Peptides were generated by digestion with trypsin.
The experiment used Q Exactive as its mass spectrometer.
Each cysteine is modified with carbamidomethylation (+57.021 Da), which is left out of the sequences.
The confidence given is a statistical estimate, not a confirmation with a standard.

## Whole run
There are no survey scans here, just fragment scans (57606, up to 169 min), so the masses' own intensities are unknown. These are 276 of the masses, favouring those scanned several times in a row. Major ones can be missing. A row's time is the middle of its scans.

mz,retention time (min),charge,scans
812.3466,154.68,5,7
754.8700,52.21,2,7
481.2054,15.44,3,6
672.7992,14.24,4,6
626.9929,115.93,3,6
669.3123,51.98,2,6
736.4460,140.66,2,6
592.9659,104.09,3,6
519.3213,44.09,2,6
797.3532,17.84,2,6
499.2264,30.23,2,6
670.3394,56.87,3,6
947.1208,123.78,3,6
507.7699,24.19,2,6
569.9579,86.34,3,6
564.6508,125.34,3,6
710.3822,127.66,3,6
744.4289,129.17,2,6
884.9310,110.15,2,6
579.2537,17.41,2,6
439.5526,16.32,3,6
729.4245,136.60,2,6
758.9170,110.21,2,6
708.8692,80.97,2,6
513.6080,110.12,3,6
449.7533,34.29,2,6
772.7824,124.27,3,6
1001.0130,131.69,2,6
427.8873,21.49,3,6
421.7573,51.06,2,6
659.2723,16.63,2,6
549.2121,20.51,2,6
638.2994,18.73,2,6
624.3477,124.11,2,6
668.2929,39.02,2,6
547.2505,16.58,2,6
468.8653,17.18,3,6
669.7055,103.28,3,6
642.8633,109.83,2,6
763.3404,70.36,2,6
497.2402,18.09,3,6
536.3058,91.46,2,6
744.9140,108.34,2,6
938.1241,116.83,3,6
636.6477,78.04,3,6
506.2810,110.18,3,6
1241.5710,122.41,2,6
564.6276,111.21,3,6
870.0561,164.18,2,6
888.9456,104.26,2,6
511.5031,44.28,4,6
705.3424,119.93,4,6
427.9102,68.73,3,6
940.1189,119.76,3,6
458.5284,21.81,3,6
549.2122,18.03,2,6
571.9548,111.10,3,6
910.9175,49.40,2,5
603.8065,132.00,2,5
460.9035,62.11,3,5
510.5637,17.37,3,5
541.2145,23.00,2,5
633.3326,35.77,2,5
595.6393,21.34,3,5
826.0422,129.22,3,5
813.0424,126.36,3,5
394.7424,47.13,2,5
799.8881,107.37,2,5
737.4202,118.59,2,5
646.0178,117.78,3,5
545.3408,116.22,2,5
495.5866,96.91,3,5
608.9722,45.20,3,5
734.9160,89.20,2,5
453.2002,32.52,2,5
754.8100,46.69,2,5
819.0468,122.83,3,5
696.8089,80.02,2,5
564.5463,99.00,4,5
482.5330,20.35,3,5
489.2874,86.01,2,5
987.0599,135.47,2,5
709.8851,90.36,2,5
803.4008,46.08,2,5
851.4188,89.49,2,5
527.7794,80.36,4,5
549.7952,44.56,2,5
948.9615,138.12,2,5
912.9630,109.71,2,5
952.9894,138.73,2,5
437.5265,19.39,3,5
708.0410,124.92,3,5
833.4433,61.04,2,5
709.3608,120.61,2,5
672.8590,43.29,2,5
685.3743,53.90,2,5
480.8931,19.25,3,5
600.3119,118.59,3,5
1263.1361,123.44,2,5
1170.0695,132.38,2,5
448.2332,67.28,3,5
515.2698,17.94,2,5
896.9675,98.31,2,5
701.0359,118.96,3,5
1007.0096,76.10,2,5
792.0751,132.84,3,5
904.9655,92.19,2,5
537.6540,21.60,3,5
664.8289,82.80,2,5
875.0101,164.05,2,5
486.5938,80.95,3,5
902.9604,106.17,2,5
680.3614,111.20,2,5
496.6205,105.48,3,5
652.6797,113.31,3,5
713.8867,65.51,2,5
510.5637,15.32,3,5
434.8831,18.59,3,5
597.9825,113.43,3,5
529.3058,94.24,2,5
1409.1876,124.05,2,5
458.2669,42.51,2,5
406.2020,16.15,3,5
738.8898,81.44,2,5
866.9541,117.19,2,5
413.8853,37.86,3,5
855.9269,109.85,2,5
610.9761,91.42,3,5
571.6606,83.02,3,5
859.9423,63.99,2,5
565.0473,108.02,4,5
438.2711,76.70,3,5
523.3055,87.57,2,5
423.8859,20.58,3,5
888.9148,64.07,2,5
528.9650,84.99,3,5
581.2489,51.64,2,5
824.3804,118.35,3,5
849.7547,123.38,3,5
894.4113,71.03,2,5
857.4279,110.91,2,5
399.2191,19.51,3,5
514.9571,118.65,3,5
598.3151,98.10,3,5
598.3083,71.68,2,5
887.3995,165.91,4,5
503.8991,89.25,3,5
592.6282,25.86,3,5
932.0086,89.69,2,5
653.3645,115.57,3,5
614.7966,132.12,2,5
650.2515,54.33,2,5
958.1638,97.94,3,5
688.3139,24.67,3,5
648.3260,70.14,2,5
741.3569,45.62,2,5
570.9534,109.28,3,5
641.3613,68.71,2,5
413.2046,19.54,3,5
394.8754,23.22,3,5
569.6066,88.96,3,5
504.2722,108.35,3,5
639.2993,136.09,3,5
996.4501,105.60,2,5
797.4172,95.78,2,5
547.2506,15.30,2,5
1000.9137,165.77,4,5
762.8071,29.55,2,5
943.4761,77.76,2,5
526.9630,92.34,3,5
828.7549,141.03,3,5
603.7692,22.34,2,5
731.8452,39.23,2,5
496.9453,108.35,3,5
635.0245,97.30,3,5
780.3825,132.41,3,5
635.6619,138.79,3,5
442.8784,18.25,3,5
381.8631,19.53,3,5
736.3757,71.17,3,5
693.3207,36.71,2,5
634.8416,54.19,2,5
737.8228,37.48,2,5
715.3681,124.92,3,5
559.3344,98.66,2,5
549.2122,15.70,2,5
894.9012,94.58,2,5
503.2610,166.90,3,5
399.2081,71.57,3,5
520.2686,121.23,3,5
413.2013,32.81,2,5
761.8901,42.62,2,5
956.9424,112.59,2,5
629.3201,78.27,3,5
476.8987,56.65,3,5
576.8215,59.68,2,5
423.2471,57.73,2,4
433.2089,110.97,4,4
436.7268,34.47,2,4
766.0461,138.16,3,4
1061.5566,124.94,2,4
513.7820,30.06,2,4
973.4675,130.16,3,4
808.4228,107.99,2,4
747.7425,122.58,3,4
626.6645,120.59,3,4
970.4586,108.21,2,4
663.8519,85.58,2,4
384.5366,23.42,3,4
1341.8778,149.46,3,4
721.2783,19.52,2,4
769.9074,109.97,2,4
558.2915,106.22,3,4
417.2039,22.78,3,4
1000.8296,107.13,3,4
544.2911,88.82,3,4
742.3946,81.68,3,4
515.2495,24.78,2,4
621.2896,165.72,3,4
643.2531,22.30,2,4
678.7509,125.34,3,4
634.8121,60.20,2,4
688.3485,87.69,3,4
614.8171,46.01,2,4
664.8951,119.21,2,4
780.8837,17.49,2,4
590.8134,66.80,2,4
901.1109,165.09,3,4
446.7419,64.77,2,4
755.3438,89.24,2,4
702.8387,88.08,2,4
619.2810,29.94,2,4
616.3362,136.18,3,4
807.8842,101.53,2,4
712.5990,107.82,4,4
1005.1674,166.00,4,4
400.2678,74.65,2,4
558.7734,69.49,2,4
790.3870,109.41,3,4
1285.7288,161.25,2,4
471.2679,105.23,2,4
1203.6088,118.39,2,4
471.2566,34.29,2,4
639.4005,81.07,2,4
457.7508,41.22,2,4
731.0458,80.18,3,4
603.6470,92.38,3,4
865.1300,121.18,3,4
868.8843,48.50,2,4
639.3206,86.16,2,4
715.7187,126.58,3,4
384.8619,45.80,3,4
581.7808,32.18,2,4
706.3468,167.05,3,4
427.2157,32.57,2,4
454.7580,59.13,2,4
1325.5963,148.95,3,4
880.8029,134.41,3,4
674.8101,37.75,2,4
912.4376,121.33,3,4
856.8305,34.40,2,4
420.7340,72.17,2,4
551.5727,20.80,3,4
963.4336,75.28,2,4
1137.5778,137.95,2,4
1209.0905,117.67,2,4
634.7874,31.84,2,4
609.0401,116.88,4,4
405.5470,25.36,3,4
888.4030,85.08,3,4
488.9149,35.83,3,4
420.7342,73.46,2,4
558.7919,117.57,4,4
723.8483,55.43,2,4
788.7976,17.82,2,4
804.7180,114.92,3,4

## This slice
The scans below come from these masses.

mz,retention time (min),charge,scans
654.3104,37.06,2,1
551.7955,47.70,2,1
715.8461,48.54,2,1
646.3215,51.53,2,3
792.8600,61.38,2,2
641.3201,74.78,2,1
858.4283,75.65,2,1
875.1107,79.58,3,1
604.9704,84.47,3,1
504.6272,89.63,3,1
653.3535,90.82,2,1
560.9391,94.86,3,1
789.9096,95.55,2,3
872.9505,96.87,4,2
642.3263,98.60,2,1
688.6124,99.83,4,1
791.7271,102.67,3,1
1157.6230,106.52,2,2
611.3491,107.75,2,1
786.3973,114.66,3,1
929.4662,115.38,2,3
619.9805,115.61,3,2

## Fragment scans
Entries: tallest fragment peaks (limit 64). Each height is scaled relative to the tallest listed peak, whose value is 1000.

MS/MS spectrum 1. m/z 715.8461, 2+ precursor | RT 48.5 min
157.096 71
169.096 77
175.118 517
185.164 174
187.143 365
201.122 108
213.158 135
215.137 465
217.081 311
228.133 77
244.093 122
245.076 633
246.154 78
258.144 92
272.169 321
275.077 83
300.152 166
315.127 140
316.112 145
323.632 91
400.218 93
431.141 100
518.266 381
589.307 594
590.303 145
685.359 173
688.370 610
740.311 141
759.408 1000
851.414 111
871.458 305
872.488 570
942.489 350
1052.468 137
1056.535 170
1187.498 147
Ranked matches:
- DEADQLAVASQQR: 0.99
Fragment assignments:
* 175.12 = y1
* 217.08 = a2
* 244.09 = int DQ
* 245.08 = b2
* 258.14 = int VAS
* 315.13 = int ADQ
* 316.11 = b3
* 431.14 = b4
* 518.27 = y4
* 589.31 = y5
* 688.37 = y6
* 759.41 = y7
* 872.49 = y8

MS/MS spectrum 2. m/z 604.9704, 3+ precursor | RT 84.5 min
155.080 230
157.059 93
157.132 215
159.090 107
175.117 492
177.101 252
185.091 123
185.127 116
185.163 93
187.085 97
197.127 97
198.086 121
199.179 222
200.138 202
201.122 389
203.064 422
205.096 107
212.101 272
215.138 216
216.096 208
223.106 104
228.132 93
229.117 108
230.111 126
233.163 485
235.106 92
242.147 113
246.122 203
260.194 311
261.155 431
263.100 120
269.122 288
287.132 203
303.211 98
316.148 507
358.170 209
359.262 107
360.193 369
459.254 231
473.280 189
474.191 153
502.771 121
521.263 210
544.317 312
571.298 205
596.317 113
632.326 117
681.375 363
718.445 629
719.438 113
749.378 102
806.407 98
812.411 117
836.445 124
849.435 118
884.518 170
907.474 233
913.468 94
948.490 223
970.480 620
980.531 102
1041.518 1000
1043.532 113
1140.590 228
Ranked matches:
- SDLAGASAVAGTMHAIANR: 0.99
Fragment assignments:
* 175.12 = y1
* 198.09 = int GAS-H2O
* 203.06 = b2
* 212.10 = int ASA-H2O
* 216.10 = int GAS
* 228.13 = int VAG
* 230.11 = int ASA
* 242.15 = int LAG
* 287.13 = int AGAS
* 316.15 = b3
* 360.19 = y3
* 473.28 = y4
* 521.26 = y10(2+)
* 544.32 = y5
* 681.38 = y6
* 749.38 = y16(2+)
* 812.41 = y7
* 913.47 = y8
* 970.48 = y9
* 1041.52 = y10
* 1140.59 = y11

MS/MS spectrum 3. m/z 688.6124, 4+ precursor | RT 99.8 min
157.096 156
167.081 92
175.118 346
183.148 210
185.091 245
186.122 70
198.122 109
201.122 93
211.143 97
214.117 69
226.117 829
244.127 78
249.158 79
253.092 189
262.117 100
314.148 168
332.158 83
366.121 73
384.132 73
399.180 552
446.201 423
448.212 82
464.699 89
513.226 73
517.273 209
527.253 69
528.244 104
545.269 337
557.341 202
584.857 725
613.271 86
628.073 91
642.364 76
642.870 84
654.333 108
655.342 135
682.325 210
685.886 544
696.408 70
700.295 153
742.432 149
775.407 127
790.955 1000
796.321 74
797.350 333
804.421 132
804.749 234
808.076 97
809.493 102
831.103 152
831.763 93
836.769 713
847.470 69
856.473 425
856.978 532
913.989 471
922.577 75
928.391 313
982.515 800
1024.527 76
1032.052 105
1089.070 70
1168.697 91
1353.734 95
Ranked matches:
- GSVPSFNVHDMPISDGATLIRPATLR: 0.99
Fragment assignments:
* 157.10 = int PS-CO
* 167.08 = int PS-H2O
* 175.12 = y1
* 183.15 = int PI-CO
* 185.09 = int PS
* 186.12 = y3-H2O(2+)
* 201.12 = int IS
* 211.14 = int PI
* 214.12 = int NV
* 226.12 = b3-H2O
* 244.13 = b3
* 253.09 = int HD
* 262.12 = int FN
* 314.15 = int PSF-H2O
* 332.16 = int PSF
* 384.13 = int HDM
* 446.20 = int PSFN
* 545.27 = int PSFNV
* 557.34 = y5
* 584.86 = y11(2+)
* 642.36 = y12(2+)
* 642.87 = y12(2+) 13C
* 655.34 = y18(3+)
* 682.33 = b13-H2O(2+)
* 685.89 = y13(2+)
* 696.41 = y6-NH3
* 742.43 = y14(2+)
* 775.41 = y21(3+)
* 790.96 = y15(2+)
* 804.42 = y22(3+)
* 804.75 = y22(3+) 13C
* 809.49 = y7-NH3
* 836.77 = y23(3+)
* 847.47 = y16-H2O(2+)
* 856.47 = y16(2+)
* 856.98 = y16(2+) 13C
* 913.99 = y17(2+)
* 922.58 = y8-NH3
* 982.52 = y18(2+)
* 1032.05 = y19(2+)
* 1089.07 = y20(2+)
* 1168.70 = y11
* 1353.73 = y13-NH3

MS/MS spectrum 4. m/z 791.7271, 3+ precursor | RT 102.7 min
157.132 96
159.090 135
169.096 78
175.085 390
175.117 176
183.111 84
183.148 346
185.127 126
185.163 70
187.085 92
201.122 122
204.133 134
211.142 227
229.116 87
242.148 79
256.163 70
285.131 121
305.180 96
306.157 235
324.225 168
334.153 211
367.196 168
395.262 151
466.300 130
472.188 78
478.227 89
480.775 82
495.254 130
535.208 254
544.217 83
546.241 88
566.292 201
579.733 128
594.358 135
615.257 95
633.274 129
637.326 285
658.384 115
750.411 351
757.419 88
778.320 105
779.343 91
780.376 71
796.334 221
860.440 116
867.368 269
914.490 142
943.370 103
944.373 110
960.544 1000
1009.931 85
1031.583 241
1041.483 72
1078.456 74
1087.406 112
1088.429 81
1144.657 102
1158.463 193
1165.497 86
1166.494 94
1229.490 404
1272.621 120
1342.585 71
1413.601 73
Ranked matches:
- HFFNSYM[+15.9949]SGAALAPILAAQYGK: 0.99
Fragment assignments:
* 157.13 = int AL-CO
* 169.10 = int AP
* 183.15 = int PI-CO
* 185.13 = int AL
* 204.13 = y2
* 211.14 = int PI
* 256.16 = int AAL
* 285.13 = b2
* 324.23 = int PIL
* 367.20 = y3
* 395.26 = int LAPI
* 466.30 = int PILAA
* 472.19 = b7(2+)
* 478.23 = y4-NH3
* 480.78 = y9(2+)
* 495.25 = y4
* 535.21 = b9-H2O(2+)
* 544.22 = b9(2+)
* 546.24 = b4
* 566.29 = y5
* 579.73 = b10(2+)
* 594.36 = int PILAAQ
* 615.26 = b11(2+)
* 633.27 = b5
* 637.33 = y6
* 750.41 = y7
* 778.32 = b6-H2O
* 796.33 = b6
* 943.37 = b7
* 944.37 = b7 13C
* 960.54 = y9
* 1031.58 = y10
* 1087.41 = b9
* 1144.66 = y11
* 1158.46 = b10
* 1165.50 = b11-CH4SO
* 1166.49 = b11-CH4SO 13C
* 1229.49 = b11
* 1342.59 = b12
* 1413.60 = b13

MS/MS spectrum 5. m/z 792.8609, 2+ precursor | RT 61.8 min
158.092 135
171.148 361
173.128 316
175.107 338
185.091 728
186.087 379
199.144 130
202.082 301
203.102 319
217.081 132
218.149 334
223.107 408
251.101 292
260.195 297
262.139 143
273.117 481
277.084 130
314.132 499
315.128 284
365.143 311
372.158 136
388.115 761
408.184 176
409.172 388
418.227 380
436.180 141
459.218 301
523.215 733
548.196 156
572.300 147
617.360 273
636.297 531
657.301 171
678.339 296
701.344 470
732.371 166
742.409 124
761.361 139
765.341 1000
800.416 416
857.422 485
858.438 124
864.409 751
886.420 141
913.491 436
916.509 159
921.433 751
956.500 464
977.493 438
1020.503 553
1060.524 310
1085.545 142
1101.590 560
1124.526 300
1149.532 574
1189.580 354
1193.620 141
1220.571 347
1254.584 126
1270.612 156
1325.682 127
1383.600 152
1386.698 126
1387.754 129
Ranked matches:
- YSNAEVDQLM[+15.9949]AEAK: 0.99
Fragment assignments:
* 218.15 = y2
* 223.11 = a2
* 251.10 = b2
* 273.12 = int SNA
* 315.13 = int NAE
* 365.14 = b3
* 408.18 = a4
* 418.23 = y4
* 436.18 = b4
* 548.20 = b5-NH3
* 678.34 = y6
* 742.41 = y7-CH4SO
* 921.43 = y8
* 956.50 = y9-CH4SO
* 1020.50 = y9
* 1085.55 = y10-CH4SO
* 1149.53 = y10
* 1220.57 = y11
* 1270.61 = y12-CH4SO

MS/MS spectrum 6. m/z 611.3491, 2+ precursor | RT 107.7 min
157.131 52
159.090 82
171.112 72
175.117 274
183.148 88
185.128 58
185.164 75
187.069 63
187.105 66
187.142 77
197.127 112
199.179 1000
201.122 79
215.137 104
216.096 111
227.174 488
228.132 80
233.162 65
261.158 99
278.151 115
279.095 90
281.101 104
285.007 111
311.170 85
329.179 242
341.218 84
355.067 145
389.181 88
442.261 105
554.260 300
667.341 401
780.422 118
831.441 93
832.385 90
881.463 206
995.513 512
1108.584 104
Ranked matches:
- ILNTLLFEMK: 0.99
Fragment assignments:
* 187.14 = int TL-CO
* 197.13 = int TL-H2O
* 199.18 = a2
* 215.14 = int TL
* 216.10 = int NT
* 227.17 = b2
* 228.13 = int LN
* 233.16 = int LF-CO
* 261.16 = int LF
* 278.15 = y2
* 311.17 = int LNT-H2O
* 329.18 = int LNT
* 341.22 = b3
* 389.18 = y3-H2O
* 442.26 = b4
* 554.26 = y4
* 667.34 = y5
* 780.42 = y6
* 881.46 = y7
* 995.51 = y8
* 1108.58 = y9

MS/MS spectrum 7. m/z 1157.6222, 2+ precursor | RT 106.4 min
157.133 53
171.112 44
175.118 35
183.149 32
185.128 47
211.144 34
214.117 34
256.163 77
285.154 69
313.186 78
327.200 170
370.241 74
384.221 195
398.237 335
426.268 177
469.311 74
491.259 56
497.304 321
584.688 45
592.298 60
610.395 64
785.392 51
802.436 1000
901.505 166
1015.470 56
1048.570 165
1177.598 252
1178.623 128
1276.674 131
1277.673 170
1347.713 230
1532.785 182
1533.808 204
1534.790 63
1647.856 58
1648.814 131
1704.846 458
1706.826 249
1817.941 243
Ranked matches:
- AIAAAVLGDGQAVEFVPLTSQTR: 0.99
Fragment assignments:
* 157.13 = a2
* 171.11 = int AV
* 175.12 = y1
* 183.15 = int PL-CO
* 185.13 = b2
* 211.14 = int PL
* 214.12 = int AAA
* 256.16 = b3
* 313.19 = int AAAV
* 327.20 = b4
* 370.24 = a5
* 398.24 = b5
* 469.31 = a6
* 491.26 = y4
* 497.30 = b6
* 592.30 = y5
* 610.40 = b7
* 802.44 = y7
* 901.51 = y8
* 1048.57 = y9
* 1177.60 = y10
* 1276.67 = y11
* 1277.67 = y11 13C
* 1347.71 = y12
* 1532.79 = y14
* 1704.85 = y16
* 1817.94 = y17

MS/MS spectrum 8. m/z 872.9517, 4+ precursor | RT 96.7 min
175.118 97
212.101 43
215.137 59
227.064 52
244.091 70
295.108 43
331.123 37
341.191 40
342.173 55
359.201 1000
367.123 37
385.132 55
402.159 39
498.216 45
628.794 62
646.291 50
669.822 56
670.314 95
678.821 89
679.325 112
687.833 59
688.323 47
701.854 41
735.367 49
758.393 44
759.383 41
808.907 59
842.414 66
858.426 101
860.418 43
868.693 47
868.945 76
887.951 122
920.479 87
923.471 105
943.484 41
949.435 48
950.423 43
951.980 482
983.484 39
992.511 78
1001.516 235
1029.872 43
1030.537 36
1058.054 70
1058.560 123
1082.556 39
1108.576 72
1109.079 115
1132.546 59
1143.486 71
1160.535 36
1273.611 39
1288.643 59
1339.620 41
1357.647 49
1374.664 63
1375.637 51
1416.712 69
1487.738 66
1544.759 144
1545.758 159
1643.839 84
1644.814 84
Ranked matches:
- QDSAIYRDPNLTLVGAGTTLGGRPDYALVDPSR: 0.99
Fragment assignments:
* 175.12 = y1
* 212.10 = int PN
* 215.14 = int LT
* 227.06 = b2-NH3
* 244.09 = b2
* 331.12 = b3
* 341.19 = y3-H2O
* 342.17 = y3-NH3
* 359.20 = y3
* 385.13 = b4-NH3
* 402.16 = b4
* 498.22 = b5-NH3
* 628.79 = b11-NH3(2+)
* 678.82 = b12-H2O(2+)
* 679.33 = b12-NH3(2+)
* 687.83 = b12(2+)
* 701.85 = y13(2+)
* 735.37 = b13-H2O(2+)
* 758.39 = y14(2+)
* 808.91 = y15(2+)
* 868.69 = precursor-NH3(4+)
* 868.95 = precursor-NH3(4+) 13C
* 887.95 = y17(2+)
* 920.48 = y8
* 923.47 = y18(2+)
* 949.44 = b8
* 951.98 = y19(2+)
* 992.51 = y20-H2O(2+)
* 1001.52 = y20(2+)
* 1029.87 = y29(3+)
* 1058.05 = y21(2+)
* 1058.56 = y21(2+) 13C
* 1082.56 = y31(3+)
* 1108.58 = y22(2+)
* 1109.08 = y22(2+) 13C
* 1132.55 = y10
* 1143.49 = b10-NH3
* 1160.54 = b10
* 1273.61 = b11
* 1288.64 = y11
* 1374.66 = b12
* 1487.74 = b13
* 1643.84 = b15

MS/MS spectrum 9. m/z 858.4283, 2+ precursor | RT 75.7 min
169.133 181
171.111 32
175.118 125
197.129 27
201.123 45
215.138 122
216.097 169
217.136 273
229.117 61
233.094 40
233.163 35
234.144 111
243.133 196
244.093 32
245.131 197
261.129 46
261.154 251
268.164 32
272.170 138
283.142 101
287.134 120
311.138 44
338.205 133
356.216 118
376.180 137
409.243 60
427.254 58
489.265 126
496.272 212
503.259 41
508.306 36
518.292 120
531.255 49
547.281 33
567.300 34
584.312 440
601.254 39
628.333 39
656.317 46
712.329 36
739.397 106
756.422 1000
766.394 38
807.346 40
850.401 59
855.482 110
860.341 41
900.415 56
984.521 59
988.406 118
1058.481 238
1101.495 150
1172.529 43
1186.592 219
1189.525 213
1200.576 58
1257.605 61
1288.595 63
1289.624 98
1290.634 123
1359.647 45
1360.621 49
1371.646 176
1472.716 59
Ranked matches:
- ELLAVMSASNDPNTPR selected as M+1: 0.99
Fragment assignments:
* 175.12 = y1
* 215.14 = a2
* 243.13 = b2
* 272.17 = y2
* 338.21 = b3-H2O
* 356.22 = b3
* 409.24 = b4-H2O
* 427.25 = b4
* 508.31 = b5-H2O
* 584.31 = y5
* 900.42 = y8
* 1058.48 = y10
* 1189.53 = y11
* 1288.60 = y12
* 1472.72 = y14

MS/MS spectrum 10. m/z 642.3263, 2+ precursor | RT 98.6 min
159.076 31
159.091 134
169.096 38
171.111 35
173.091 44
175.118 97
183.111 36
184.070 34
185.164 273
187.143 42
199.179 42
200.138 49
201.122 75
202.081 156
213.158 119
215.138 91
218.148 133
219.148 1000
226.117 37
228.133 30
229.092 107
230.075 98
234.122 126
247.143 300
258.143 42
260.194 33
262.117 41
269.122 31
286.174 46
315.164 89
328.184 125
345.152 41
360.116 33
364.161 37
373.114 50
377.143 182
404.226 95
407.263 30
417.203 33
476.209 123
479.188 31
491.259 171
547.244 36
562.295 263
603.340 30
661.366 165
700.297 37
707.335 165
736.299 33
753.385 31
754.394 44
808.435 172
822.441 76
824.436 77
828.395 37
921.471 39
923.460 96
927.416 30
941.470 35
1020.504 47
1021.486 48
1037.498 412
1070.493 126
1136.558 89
Ranked matches:
- FVNDFVASWAK: 0.99
Fragment assignments:
* 159.08 = int AS
* 159.09 = immonium W
* 171.11 = int VA
* 200.14 = y2-H2O
* 201.12 = y2-NH3
* 202.08 = int ND-CO
* 218.15 = y2
* 219.15 = a2
* 230.08 = int ND
* 247.14 = b2
* 258.14 = int VAS
* 345.15 = int ASW
* 377.14 = int NDF
* 404.23 = y3
* 476.21 = b4
* 491.26 = y4
* 562.30 = y5
* 661.37 = y6
* 808.44 = y7
* 923.46 = y8
* 1037.50 = y9
* 1136.56 = y10

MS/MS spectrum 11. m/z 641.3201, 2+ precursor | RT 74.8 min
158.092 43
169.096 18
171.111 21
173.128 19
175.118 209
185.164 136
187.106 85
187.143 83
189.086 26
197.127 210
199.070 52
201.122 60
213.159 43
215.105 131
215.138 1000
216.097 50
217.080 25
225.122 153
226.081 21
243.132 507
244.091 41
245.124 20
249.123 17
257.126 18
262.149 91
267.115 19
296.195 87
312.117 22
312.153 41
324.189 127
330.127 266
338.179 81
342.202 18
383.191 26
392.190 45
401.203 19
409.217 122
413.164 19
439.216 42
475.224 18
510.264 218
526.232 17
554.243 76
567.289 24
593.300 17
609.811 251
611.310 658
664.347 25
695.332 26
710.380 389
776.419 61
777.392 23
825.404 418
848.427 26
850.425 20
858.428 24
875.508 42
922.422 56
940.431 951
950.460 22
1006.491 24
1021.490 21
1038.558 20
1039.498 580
Ranked matches:
- ELVDDVTTFSR: 0.99
Fragment assignments:
* 158.09 = y1-NH3
* 173.13 = int VT-CO
* 175.12 = y1
* 185.16 = int LV-CO
* 201.12 = int VT
* 213.16 = int LV
* 215.14 = a2
* 225.12 = b2-H2O
* 243.13 = b2
* 245.12 = y2-NH3
* 249.12 = int TF
* 262.15 = y2
* 324.19 = b3-H2O
* 330.13 = int VDD
* 342.20 = b3
* 392.19 = y3-NH3
* 409.22 = y3
* 439.22 = b4-H2O
* 510.26 = y4
* 554.24 = b5-H2O
* 593.30 = y5-H2O
* 611.31 = y5
* 710.38 = y6
* 825.40 = y7
* 922.42 = y8-H2O
* 940.43 = y8
* 1021.49 = y9-H2O
* 1039.50 = y9

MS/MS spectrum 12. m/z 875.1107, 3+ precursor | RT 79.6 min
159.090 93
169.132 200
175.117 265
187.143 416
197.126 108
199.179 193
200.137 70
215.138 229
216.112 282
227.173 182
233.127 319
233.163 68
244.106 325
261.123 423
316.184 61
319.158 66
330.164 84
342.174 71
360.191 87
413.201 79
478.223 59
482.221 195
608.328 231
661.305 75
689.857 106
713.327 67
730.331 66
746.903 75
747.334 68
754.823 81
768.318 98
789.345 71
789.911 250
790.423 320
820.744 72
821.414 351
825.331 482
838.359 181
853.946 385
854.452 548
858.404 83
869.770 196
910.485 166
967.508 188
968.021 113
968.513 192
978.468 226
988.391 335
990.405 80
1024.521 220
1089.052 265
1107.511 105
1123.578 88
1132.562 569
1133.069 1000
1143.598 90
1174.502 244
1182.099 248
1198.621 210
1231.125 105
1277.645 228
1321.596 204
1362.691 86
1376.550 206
Ranked matches:
- YPVSENNIQSIYPNGYRPVSVAR: 0.99
Fragment assignments:
* 175.12 = y1
* 233.13 = a2
* 261.12 = b2
* 342.17 = b3-H2O
* 360.19 = b3
* 413.20 = int PVSE
* 608.33 = y11(2+)
* 689.86 = y12(2+)
* 789.91 = y14(2+)
* 853.95 = y15(2+)
* 854.45 = y15(2+) 13C
* 910.49 = y16(2+)
* 967.51 = y17(2+)
* 1024.52 = y18(2+)
* 1089.05 = y19(2+)
* 1132.56 = y20(2+)
* 1133.07 = y20(2+) 13C
* 1182.10 = y21(2+)
* 1198.62 = y11-NH3

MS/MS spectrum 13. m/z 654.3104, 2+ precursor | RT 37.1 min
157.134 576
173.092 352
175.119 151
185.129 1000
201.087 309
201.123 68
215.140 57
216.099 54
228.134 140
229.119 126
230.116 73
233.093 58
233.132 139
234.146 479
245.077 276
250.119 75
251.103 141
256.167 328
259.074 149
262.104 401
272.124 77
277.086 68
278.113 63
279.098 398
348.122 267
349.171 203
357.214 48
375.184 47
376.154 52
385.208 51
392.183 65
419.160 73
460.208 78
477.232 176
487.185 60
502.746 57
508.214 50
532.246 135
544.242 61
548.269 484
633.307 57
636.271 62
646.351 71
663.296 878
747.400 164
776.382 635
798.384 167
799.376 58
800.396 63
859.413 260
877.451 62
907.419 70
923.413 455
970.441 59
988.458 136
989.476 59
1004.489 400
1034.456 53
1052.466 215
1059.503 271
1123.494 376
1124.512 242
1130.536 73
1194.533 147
Ranked matches:
- LAAEM[+15.9949]IDAQDSK: 0.99
Fragment assignments:
* 157.13 = a2
* 173.09 = int AE-CO
* 185.13 = b2
* 201.09 = int AE
* 201.12 = int ID-CO
* 229.12 = int ID
* 234.15 = y2
* 256.17 = b3
* 259.07 = int EM[+15.9949]-H2O
* 272.12 = int AAE
* 277.09 = int EM[+15.9949]
* 348.12 = int AEM[+15.9949]
* 349.17 = y3
* 357.21 = a4
* 376.15 = int M[+15.9949]ID
* 385.21 = b4
* 419.16 = int AAEM[+15.9949]
* 460.21 = y4-NH3
* 477.23 = y4
* 532.25 = b5
* 548.27 = y5
* 663.30 = y6
* 776.38 = y7
* 859.41 = y8-CH4SO
* 923.41 = y8
* 988.46 = y9-CH4SO
* 1034.46 = y9-H2O
* 1052.47 = y9
* 1059.50 = y10-CH4SO
* 1123.49 = y10
* 1130.54 = y11-CH4SO
* 1194.53 = y11

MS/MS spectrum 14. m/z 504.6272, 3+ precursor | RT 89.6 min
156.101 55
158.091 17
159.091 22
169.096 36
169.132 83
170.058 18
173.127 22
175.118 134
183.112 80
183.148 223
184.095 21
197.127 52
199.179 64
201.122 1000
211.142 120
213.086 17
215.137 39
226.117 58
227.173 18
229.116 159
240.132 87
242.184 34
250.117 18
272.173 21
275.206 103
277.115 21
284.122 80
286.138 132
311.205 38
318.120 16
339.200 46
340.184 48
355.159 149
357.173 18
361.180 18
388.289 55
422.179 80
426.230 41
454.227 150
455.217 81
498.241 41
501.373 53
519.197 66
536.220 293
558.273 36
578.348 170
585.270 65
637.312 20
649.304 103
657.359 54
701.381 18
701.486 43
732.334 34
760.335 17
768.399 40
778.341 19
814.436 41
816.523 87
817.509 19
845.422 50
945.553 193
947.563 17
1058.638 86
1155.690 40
Ranked matches:
- DLGAPLEDSILIKK: 0.99
Fragment assignments:
* 169.10 = int AP
* 183.15 = int PL-CO
* 199.18 = int IL-CO
* 201.12 = a2
* 211.14 = int PL
* 226.12 = int GAP
* 227.17 = int IL
* 229.12 = b2
* 242.18 = int IK
* 275.21 = y2
* 286.14 = b3
* 339.20 = int LGAP
* 340.18 = int PLE
* 357.17 = b4
* 388.29 = y3
* 426.23 = a5
* 454.23 = b5
* 501.37 = y4
* 578.35 = y10(2+)
* 701.49 = y6
* 945.55 = y8
* 1058.64 = y9
* 1155.69 = y10

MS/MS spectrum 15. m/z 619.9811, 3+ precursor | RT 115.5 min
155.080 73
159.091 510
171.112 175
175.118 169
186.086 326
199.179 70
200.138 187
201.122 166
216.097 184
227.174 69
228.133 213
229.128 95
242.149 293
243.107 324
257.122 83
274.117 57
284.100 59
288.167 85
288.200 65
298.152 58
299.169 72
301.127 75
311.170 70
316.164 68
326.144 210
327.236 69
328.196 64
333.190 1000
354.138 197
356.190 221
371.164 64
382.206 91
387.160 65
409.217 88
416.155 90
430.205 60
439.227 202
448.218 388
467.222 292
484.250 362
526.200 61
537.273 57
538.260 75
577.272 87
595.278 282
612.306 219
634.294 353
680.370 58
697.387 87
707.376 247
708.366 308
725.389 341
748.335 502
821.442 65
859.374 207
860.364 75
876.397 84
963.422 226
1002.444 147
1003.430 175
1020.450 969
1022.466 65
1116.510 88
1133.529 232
Ranked matches:
- GAGANIAGILGSQNWDWK: 0.99
Fragment assignments:
* 159.09 = immonium W
* 171.11 = int GI
* 186.09 = b3
* 199.18 = int IL-CO
* 200.14 = int NI-CO
* 216.10 = y3-NH3(2+)
* 227.17 = int IL
* 228.13 = int NI
* 229.13 = a4
* 242.15 = int IAG
* 243.11 = int QN
* 257.12 = b4
* 299.17 = int ANI
* 301.13 = int NW
* 316.16 = y2-NH3
* 333.19 = y2
* 354.14 = b5-NH3
* 356.19 = int GANI
* 371.16 = b5
* 387.16 = int GSQN
* 416.16 = int NWD
* 430.21 = y3-H2O
* 448.22 = y3
* 467.22 = b6-NH3
* 484.25 = b6
* 537.27 = b7-H2O
* 538.26 = b7-NH3
* 595.28 = b8-NH3
* 612.31 = b8
* 634.29 = y4
* 707.38 = b9-H2O
* 708.37 = b9-NH3
* 725.39 = b9
* 748.34 = y5
* 821.44 = b10-NH3
* 859.37 = y6-NH3
* 876.40 = y6
* 963.42 = y7
* 1002.44 = y8-H2O
* 1020.45 = y8
* 1116.51 = y9-NH3
* 1133.53 = y9

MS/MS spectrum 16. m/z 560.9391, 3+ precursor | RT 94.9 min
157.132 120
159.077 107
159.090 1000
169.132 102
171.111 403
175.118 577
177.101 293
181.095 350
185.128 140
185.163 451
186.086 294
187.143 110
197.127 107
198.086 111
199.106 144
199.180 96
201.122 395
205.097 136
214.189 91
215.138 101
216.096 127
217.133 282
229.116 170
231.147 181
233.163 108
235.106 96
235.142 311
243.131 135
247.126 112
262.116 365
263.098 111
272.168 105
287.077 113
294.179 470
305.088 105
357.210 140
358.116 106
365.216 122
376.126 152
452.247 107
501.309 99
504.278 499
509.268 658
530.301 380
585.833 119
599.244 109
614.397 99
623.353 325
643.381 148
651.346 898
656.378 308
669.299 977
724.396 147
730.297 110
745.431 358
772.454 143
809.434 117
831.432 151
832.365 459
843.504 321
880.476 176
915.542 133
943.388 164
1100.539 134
Ranked matches:
- KLDFFPTYCGSAFK: 0.99
Fragment assignments:
* 198.09 = int GSA-H2O
* 214.19 = a2
* 216.10 = int GSA
* 287.08 = int CGS-H2O
* 294.18 = y2
* 305.09 = int CGS
* 357.21 = b3
* 365.22 = y3
* 376.13 = int CGSA
* 452.25 = y4
* 504.28 = b4
* 509.27 = y5
* 623.35 = a5
* 651.35 = b5
* 669.30 = y6
* 831.43 = b7-H2O
* 832.37 = y7

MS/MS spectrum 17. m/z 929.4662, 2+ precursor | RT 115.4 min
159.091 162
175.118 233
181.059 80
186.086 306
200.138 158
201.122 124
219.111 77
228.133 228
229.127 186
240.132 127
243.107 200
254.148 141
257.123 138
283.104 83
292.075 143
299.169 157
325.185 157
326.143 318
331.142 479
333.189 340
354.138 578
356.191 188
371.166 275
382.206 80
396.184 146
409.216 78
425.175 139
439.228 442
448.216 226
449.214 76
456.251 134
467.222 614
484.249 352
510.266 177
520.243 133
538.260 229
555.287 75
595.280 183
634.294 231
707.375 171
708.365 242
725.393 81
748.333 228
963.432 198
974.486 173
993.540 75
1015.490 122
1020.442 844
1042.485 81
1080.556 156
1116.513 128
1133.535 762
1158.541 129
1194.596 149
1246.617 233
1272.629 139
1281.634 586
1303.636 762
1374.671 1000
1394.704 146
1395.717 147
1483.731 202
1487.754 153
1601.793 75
The same neutral mass as scan 15, in a different charge state and at about the same time. The peaks in common include that scan's b9, y2, y3, y4, y5, y7, y8 and y9.
Ranked matches:
- GAGANIAGILGSQNWDWK: 0.99
Fragment assignments:
* 159.09 = immonium W
* 186.09 = b3
* 200.14 = int NI-CO
* 228.13 = int NI
* 229.13 = a4
* 243.11 = int QN
* 257.12 = b4
* 299.17 = int ANI
* 333.19 = y2
* 354.14 = b5-NH3
* 356.19 = int GANI
* 371.17 = b5
* 448.22 = y3
* 456.25 = a6
* 467.22 = b6-NH3
* 484.25 = b6
* 538.26 = b7-NH3
* 555.29 = b7
* 595.28 = b8-NH3
* 634.29 = y4
* 707.38 = b9-H2O
* 708.37 = b9-NH3
* 725.39 = b9
* 748.33 = y5
* 963.43 = y7
* 1020.44 = y8
* 1116.51 = y9-NH3
* 1133.54 = y9
* 1246.62 = y10
* 1303.64 = y11
* 1374.67 = y12
* 1487.75 = y13
* 1601.79 = y14

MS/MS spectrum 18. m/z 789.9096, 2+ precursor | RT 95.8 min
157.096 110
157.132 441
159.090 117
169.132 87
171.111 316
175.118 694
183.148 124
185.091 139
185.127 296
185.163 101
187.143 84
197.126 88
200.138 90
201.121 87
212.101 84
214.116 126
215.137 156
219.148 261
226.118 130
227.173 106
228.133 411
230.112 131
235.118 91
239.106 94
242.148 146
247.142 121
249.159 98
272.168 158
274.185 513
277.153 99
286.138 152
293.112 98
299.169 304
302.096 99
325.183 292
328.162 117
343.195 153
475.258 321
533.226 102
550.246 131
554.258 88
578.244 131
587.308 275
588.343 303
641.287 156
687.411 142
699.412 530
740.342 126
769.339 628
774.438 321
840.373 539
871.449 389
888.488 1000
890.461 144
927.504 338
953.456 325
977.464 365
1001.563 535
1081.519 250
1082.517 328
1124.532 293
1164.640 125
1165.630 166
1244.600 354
Ranked matches:
- LGDEYLNSVIQATR: 0.99
Fragment assignments:
* 171.11 = b2
* 175.12 = y1
* 286.14 = b3
* 302.10 = int GDE
* 475.26 = y4
* 550.25 = a5
* 578.24 = b5
* 588.34 = y5
* 687.41 = y6
* 774.44 = y7
* 871.45 = y8-NH3
* 888.49 = y8
* 1001.56 = y9
* 1164.64 = y10

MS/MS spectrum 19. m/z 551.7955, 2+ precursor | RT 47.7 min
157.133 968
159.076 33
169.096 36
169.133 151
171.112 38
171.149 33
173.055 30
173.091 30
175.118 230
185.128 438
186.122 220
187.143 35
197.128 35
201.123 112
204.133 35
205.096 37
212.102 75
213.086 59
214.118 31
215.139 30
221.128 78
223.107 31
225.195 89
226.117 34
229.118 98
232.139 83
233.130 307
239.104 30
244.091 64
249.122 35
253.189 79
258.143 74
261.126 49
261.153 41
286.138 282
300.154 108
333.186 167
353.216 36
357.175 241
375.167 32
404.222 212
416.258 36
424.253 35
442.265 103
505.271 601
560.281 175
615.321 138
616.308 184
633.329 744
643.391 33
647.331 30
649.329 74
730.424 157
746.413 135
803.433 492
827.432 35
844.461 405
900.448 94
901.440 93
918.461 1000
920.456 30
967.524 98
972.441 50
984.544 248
Ranked matches:
- ALDGLQTATGR: 0.99
Fragment assignments:
* 157.13 = a2
* 159.08 = int TG
* 171.11 = int GL
* 173.06 = int DG
* 173.09 = int TA
* 175.12 = y1
* 185.13 = b2
* 201.12 = int LD-CO
* 229.12 = int LD
* 232.14 = y2
* 286.14 = int LDG
* 300.15 = b3
* 333.19 = y3
* 357.18 = b4
* 404.22 = y4
* 505.27 = y5
* 615.32 = y6-H2O
* 616.31 = y6-NH3
* 633.33 = y6
* 746.41 = y7
* 803.43 = y8
* 900.45 = y9-H2O
* 901.44 = y9-NH3
* 918.46 = y9

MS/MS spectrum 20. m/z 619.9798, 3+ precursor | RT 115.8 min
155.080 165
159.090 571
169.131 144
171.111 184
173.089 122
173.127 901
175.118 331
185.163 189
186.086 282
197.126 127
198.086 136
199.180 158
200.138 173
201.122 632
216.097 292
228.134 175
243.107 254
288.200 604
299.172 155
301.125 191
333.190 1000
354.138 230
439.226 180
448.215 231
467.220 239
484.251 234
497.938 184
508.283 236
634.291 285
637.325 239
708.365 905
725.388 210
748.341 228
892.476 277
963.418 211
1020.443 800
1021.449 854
The same neutral mass as scan 17, at another charge and at about the same time. Shared peaks include scan 17's b6, b9, y2, y3, y4, y5, y7 and y8.
Ranked matches:
- GAGANIAGILGSQNWDWK: 0.99
Fragment assignments:
* 159.09 = immonium W
* 171.11 = int GI
* 186.09 = b3
* 200.14 = int NI-CO
* 216.10 = y3-NH3(2+)
* 228.13 = int NI
* 243.11 = int QN
* 301.13 = int NW
* 333.19 = y2
* 354.14 = b5-NH3
* 448.22 = y3
* 467.22 = b6-NH3
* 484.25 = b6
* 634.29 = y4
* 708.37 = b9-NH3
* 725.39 = b9
* 748.34 = y5
* 963.42 = y7
* 1020.44 = y8
* 1021.45 = y8 13C

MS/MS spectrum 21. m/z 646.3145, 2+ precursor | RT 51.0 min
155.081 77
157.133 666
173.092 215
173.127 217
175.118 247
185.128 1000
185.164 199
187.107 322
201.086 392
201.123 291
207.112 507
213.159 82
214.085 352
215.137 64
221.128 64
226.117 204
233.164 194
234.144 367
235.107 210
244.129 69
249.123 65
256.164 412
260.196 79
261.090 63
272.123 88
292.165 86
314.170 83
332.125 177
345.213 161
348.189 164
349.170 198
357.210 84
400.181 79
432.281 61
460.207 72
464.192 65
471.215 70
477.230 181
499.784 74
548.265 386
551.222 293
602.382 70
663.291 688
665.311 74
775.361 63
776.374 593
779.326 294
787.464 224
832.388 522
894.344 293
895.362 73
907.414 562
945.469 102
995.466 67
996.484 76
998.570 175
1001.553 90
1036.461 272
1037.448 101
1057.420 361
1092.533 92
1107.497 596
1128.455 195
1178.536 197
Compared with scan 13, this peptide measures about 15.99 Da lighter. The peaks in common include scan 13's b2, b3, y2, y3, y4, y5, y6 and y7. Moved by the same mass: that scan's y8 to 907.41, y9 to 1036.46, y10 to 1107.50, y11 to 1178.54.
Ranked matches:
- LAAEMIDAQDSK: 0.99
Fragment assignments:
* 157.13 = a2
* 173.09 = int AE-CO
* 185.13 = b2
* 201.09 = int AE
* 234.14 = y2
* 256.16 = b3
* 261.09 = int EM
* 272.12 = int AAE
* 332.13 = int AEM
* 349.17 = y3
* 460.21 = y4-NH3
* 477.23 = y4
* 548.27 = y5
* 663.29 = y6
* 776.37 = y7
* 907.41 = y8
* 1036.46 = y9
* 1107.50 = y10
* 1178.54 = y11

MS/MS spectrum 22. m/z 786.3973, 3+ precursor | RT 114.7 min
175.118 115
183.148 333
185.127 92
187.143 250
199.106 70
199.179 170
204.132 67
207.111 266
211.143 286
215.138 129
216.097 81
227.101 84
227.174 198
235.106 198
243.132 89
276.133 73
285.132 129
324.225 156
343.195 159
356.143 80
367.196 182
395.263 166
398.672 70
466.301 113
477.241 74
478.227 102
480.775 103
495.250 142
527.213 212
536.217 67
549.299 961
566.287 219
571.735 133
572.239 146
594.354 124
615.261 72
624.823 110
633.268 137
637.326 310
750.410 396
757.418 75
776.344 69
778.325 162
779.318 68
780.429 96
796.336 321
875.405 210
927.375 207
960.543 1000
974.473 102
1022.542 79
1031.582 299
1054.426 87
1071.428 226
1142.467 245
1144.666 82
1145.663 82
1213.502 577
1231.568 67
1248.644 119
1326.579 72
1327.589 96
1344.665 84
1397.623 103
Compared with scan 4, the neutral mass is about 15.99 Da lighter. The peaks in common include that scan's y4, y5, y6, y7, y9, y9(2+), y10 and y11. Moved by the same mass, divided by the ion's charge: that scan's b7 to 927.38, b9 to 1071.43, b9(2+) to 536.22, b10 to 1142.47, b10(2+) to 571.74.
Ranked matches:
- HFFNSYMSGAALAPILAAQYGK: 0.99
Fragment assignments:
* 183.15 = int PI-CO
* 185.13 = int AL
* 199.18 = int IL-CO
* 204.13 = y2
* 211.14 = int PI
* 216.10 = int SGA
* 227.17 = int IL
* 285.13 = b2
* 324.23 = int PIL
* 367.20 = y3
* 395.26 = int LAPI
* 398.67 = b6(2+)
* 466.30 = int PILAA
* 477.24 = y4-H2O
* 478.23 = y4-NH3
* 480.78 = y9(2+)
* 495.25 = y4
* 527.21 = b9-H2O(2+)
* 536.22 = b9(2+)
* 566.29 = y5
* 571.74 = b10(2+)
* 572.24 = b10(2+) 13C
* 594.35 = int PILAAQ
* 615.26 = b5-H2O
* 633.27 = b5
* 637.33 = y6
* 750.41 = y7
* 778.33 = b6-H2O
* 779.32 = b6-NH3
* 796.34 = b6
* 927.38 = b7
* 960.54 = y9
* 1031.58 = y10
* 1071.43 = b9
* 1142.47 = b10
* 1144.67 = y11
* 1145.66 = y11 13C
* 1213.50 = b11
* 1326.58 = b12
* 1327.59 = b12 13C
* 1397.62 = b13

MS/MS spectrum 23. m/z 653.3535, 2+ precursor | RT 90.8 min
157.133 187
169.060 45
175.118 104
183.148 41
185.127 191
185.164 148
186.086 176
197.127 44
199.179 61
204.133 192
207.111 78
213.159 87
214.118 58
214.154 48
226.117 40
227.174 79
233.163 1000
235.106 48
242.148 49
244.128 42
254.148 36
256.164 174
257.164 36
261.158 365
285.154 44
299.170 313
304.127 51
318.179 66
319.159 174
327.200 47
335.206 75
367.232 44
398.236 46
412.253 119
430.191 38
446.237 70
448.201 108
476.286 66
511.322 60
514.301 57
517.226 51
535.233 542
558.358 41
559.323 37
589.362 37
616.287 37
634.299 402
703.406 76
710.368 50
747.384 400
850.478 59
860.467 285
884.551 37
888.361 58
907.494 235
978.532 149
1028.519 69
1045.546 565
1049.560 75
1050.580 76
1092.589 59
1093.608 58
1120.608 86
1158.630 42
Ranked matches:
- FLGQLLVSEDGK: 0.99
Fragment assignments:
* 185.16 = int LV-CO
* 186.09 = int GQ
* 199.18 = int LL-CO
* 204.13 = y2
* 213.16 = int LV
* 214.15 = int QL-CO
* 227.17 = int LL
* 233.16 = a2
* 242.15 = int QL
* 261.16 = b2
* 299.17 = int LGQ
* 318.18 = b3
* 319.16 = y3
* 412.25 = int LGQL
* 430.19 = y4-H2O
* 446.24 = b4
* 448.20 = y4
* 517.23 = y5-H2O
* 535.23 = y5
* 559.32 = b5
* 616.29 = y6-H2O
* 634.30 = y6
* 747.38 = y7
* 860.47 = y8
* 1028.52 = y10-NH3
* 1045.55 = y10
* 1158.63 = y11

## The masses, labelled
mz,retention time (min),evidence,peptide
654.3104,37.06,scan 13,LAAEM[+15.9949]IDAQDSK
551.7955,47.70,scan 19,ALDGLQTATGR
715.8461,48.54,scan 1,DEADQLAVASQQR
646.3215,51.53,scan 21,LAAEMIDAQDSK
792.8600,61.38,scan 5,YSNAEVDQLM[+15.9949]AEAK
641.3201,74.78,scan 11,ELVDDVTTFSR
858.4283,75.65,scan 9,ELLAVMSASNDPNTPR selected as M+1
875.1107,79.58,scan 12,YPVSENNIQSIYPNGYRPVSVAR
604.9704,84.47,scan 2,SDLAGASAVAGTMHAIANR
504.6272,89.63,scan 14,DLGAPLEDSILIKK
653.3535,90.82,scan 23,FLGQLLVSEDGK
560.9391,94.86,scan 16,KLDFFPTYCGSAFK
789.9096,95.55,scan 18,LGDEYLNSVIQATR
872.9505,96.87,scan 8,QDSAIYRDPNLTLVGAGTTLGGRPDYALVDPSR
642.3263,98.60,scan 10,FVNDFVASWAK
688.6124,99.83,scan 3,GSVPSFNVHDMPISDGATLIRPATLR
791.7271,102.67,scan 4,HFFNSYM[+15.9949]SGAALAPILAAQYGK
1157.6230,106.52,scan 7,AIAAAVLGDGQAVEFVPLTSQTR
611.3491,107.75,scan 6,ILNTLLFEMK
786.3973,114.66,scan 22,HFFNSYMSGAALAPILAAQYGK
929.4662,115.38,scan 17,GAGANIAGILGSQNWDWK
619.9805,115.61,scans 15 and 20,GAGANIAGILGSQNWDWK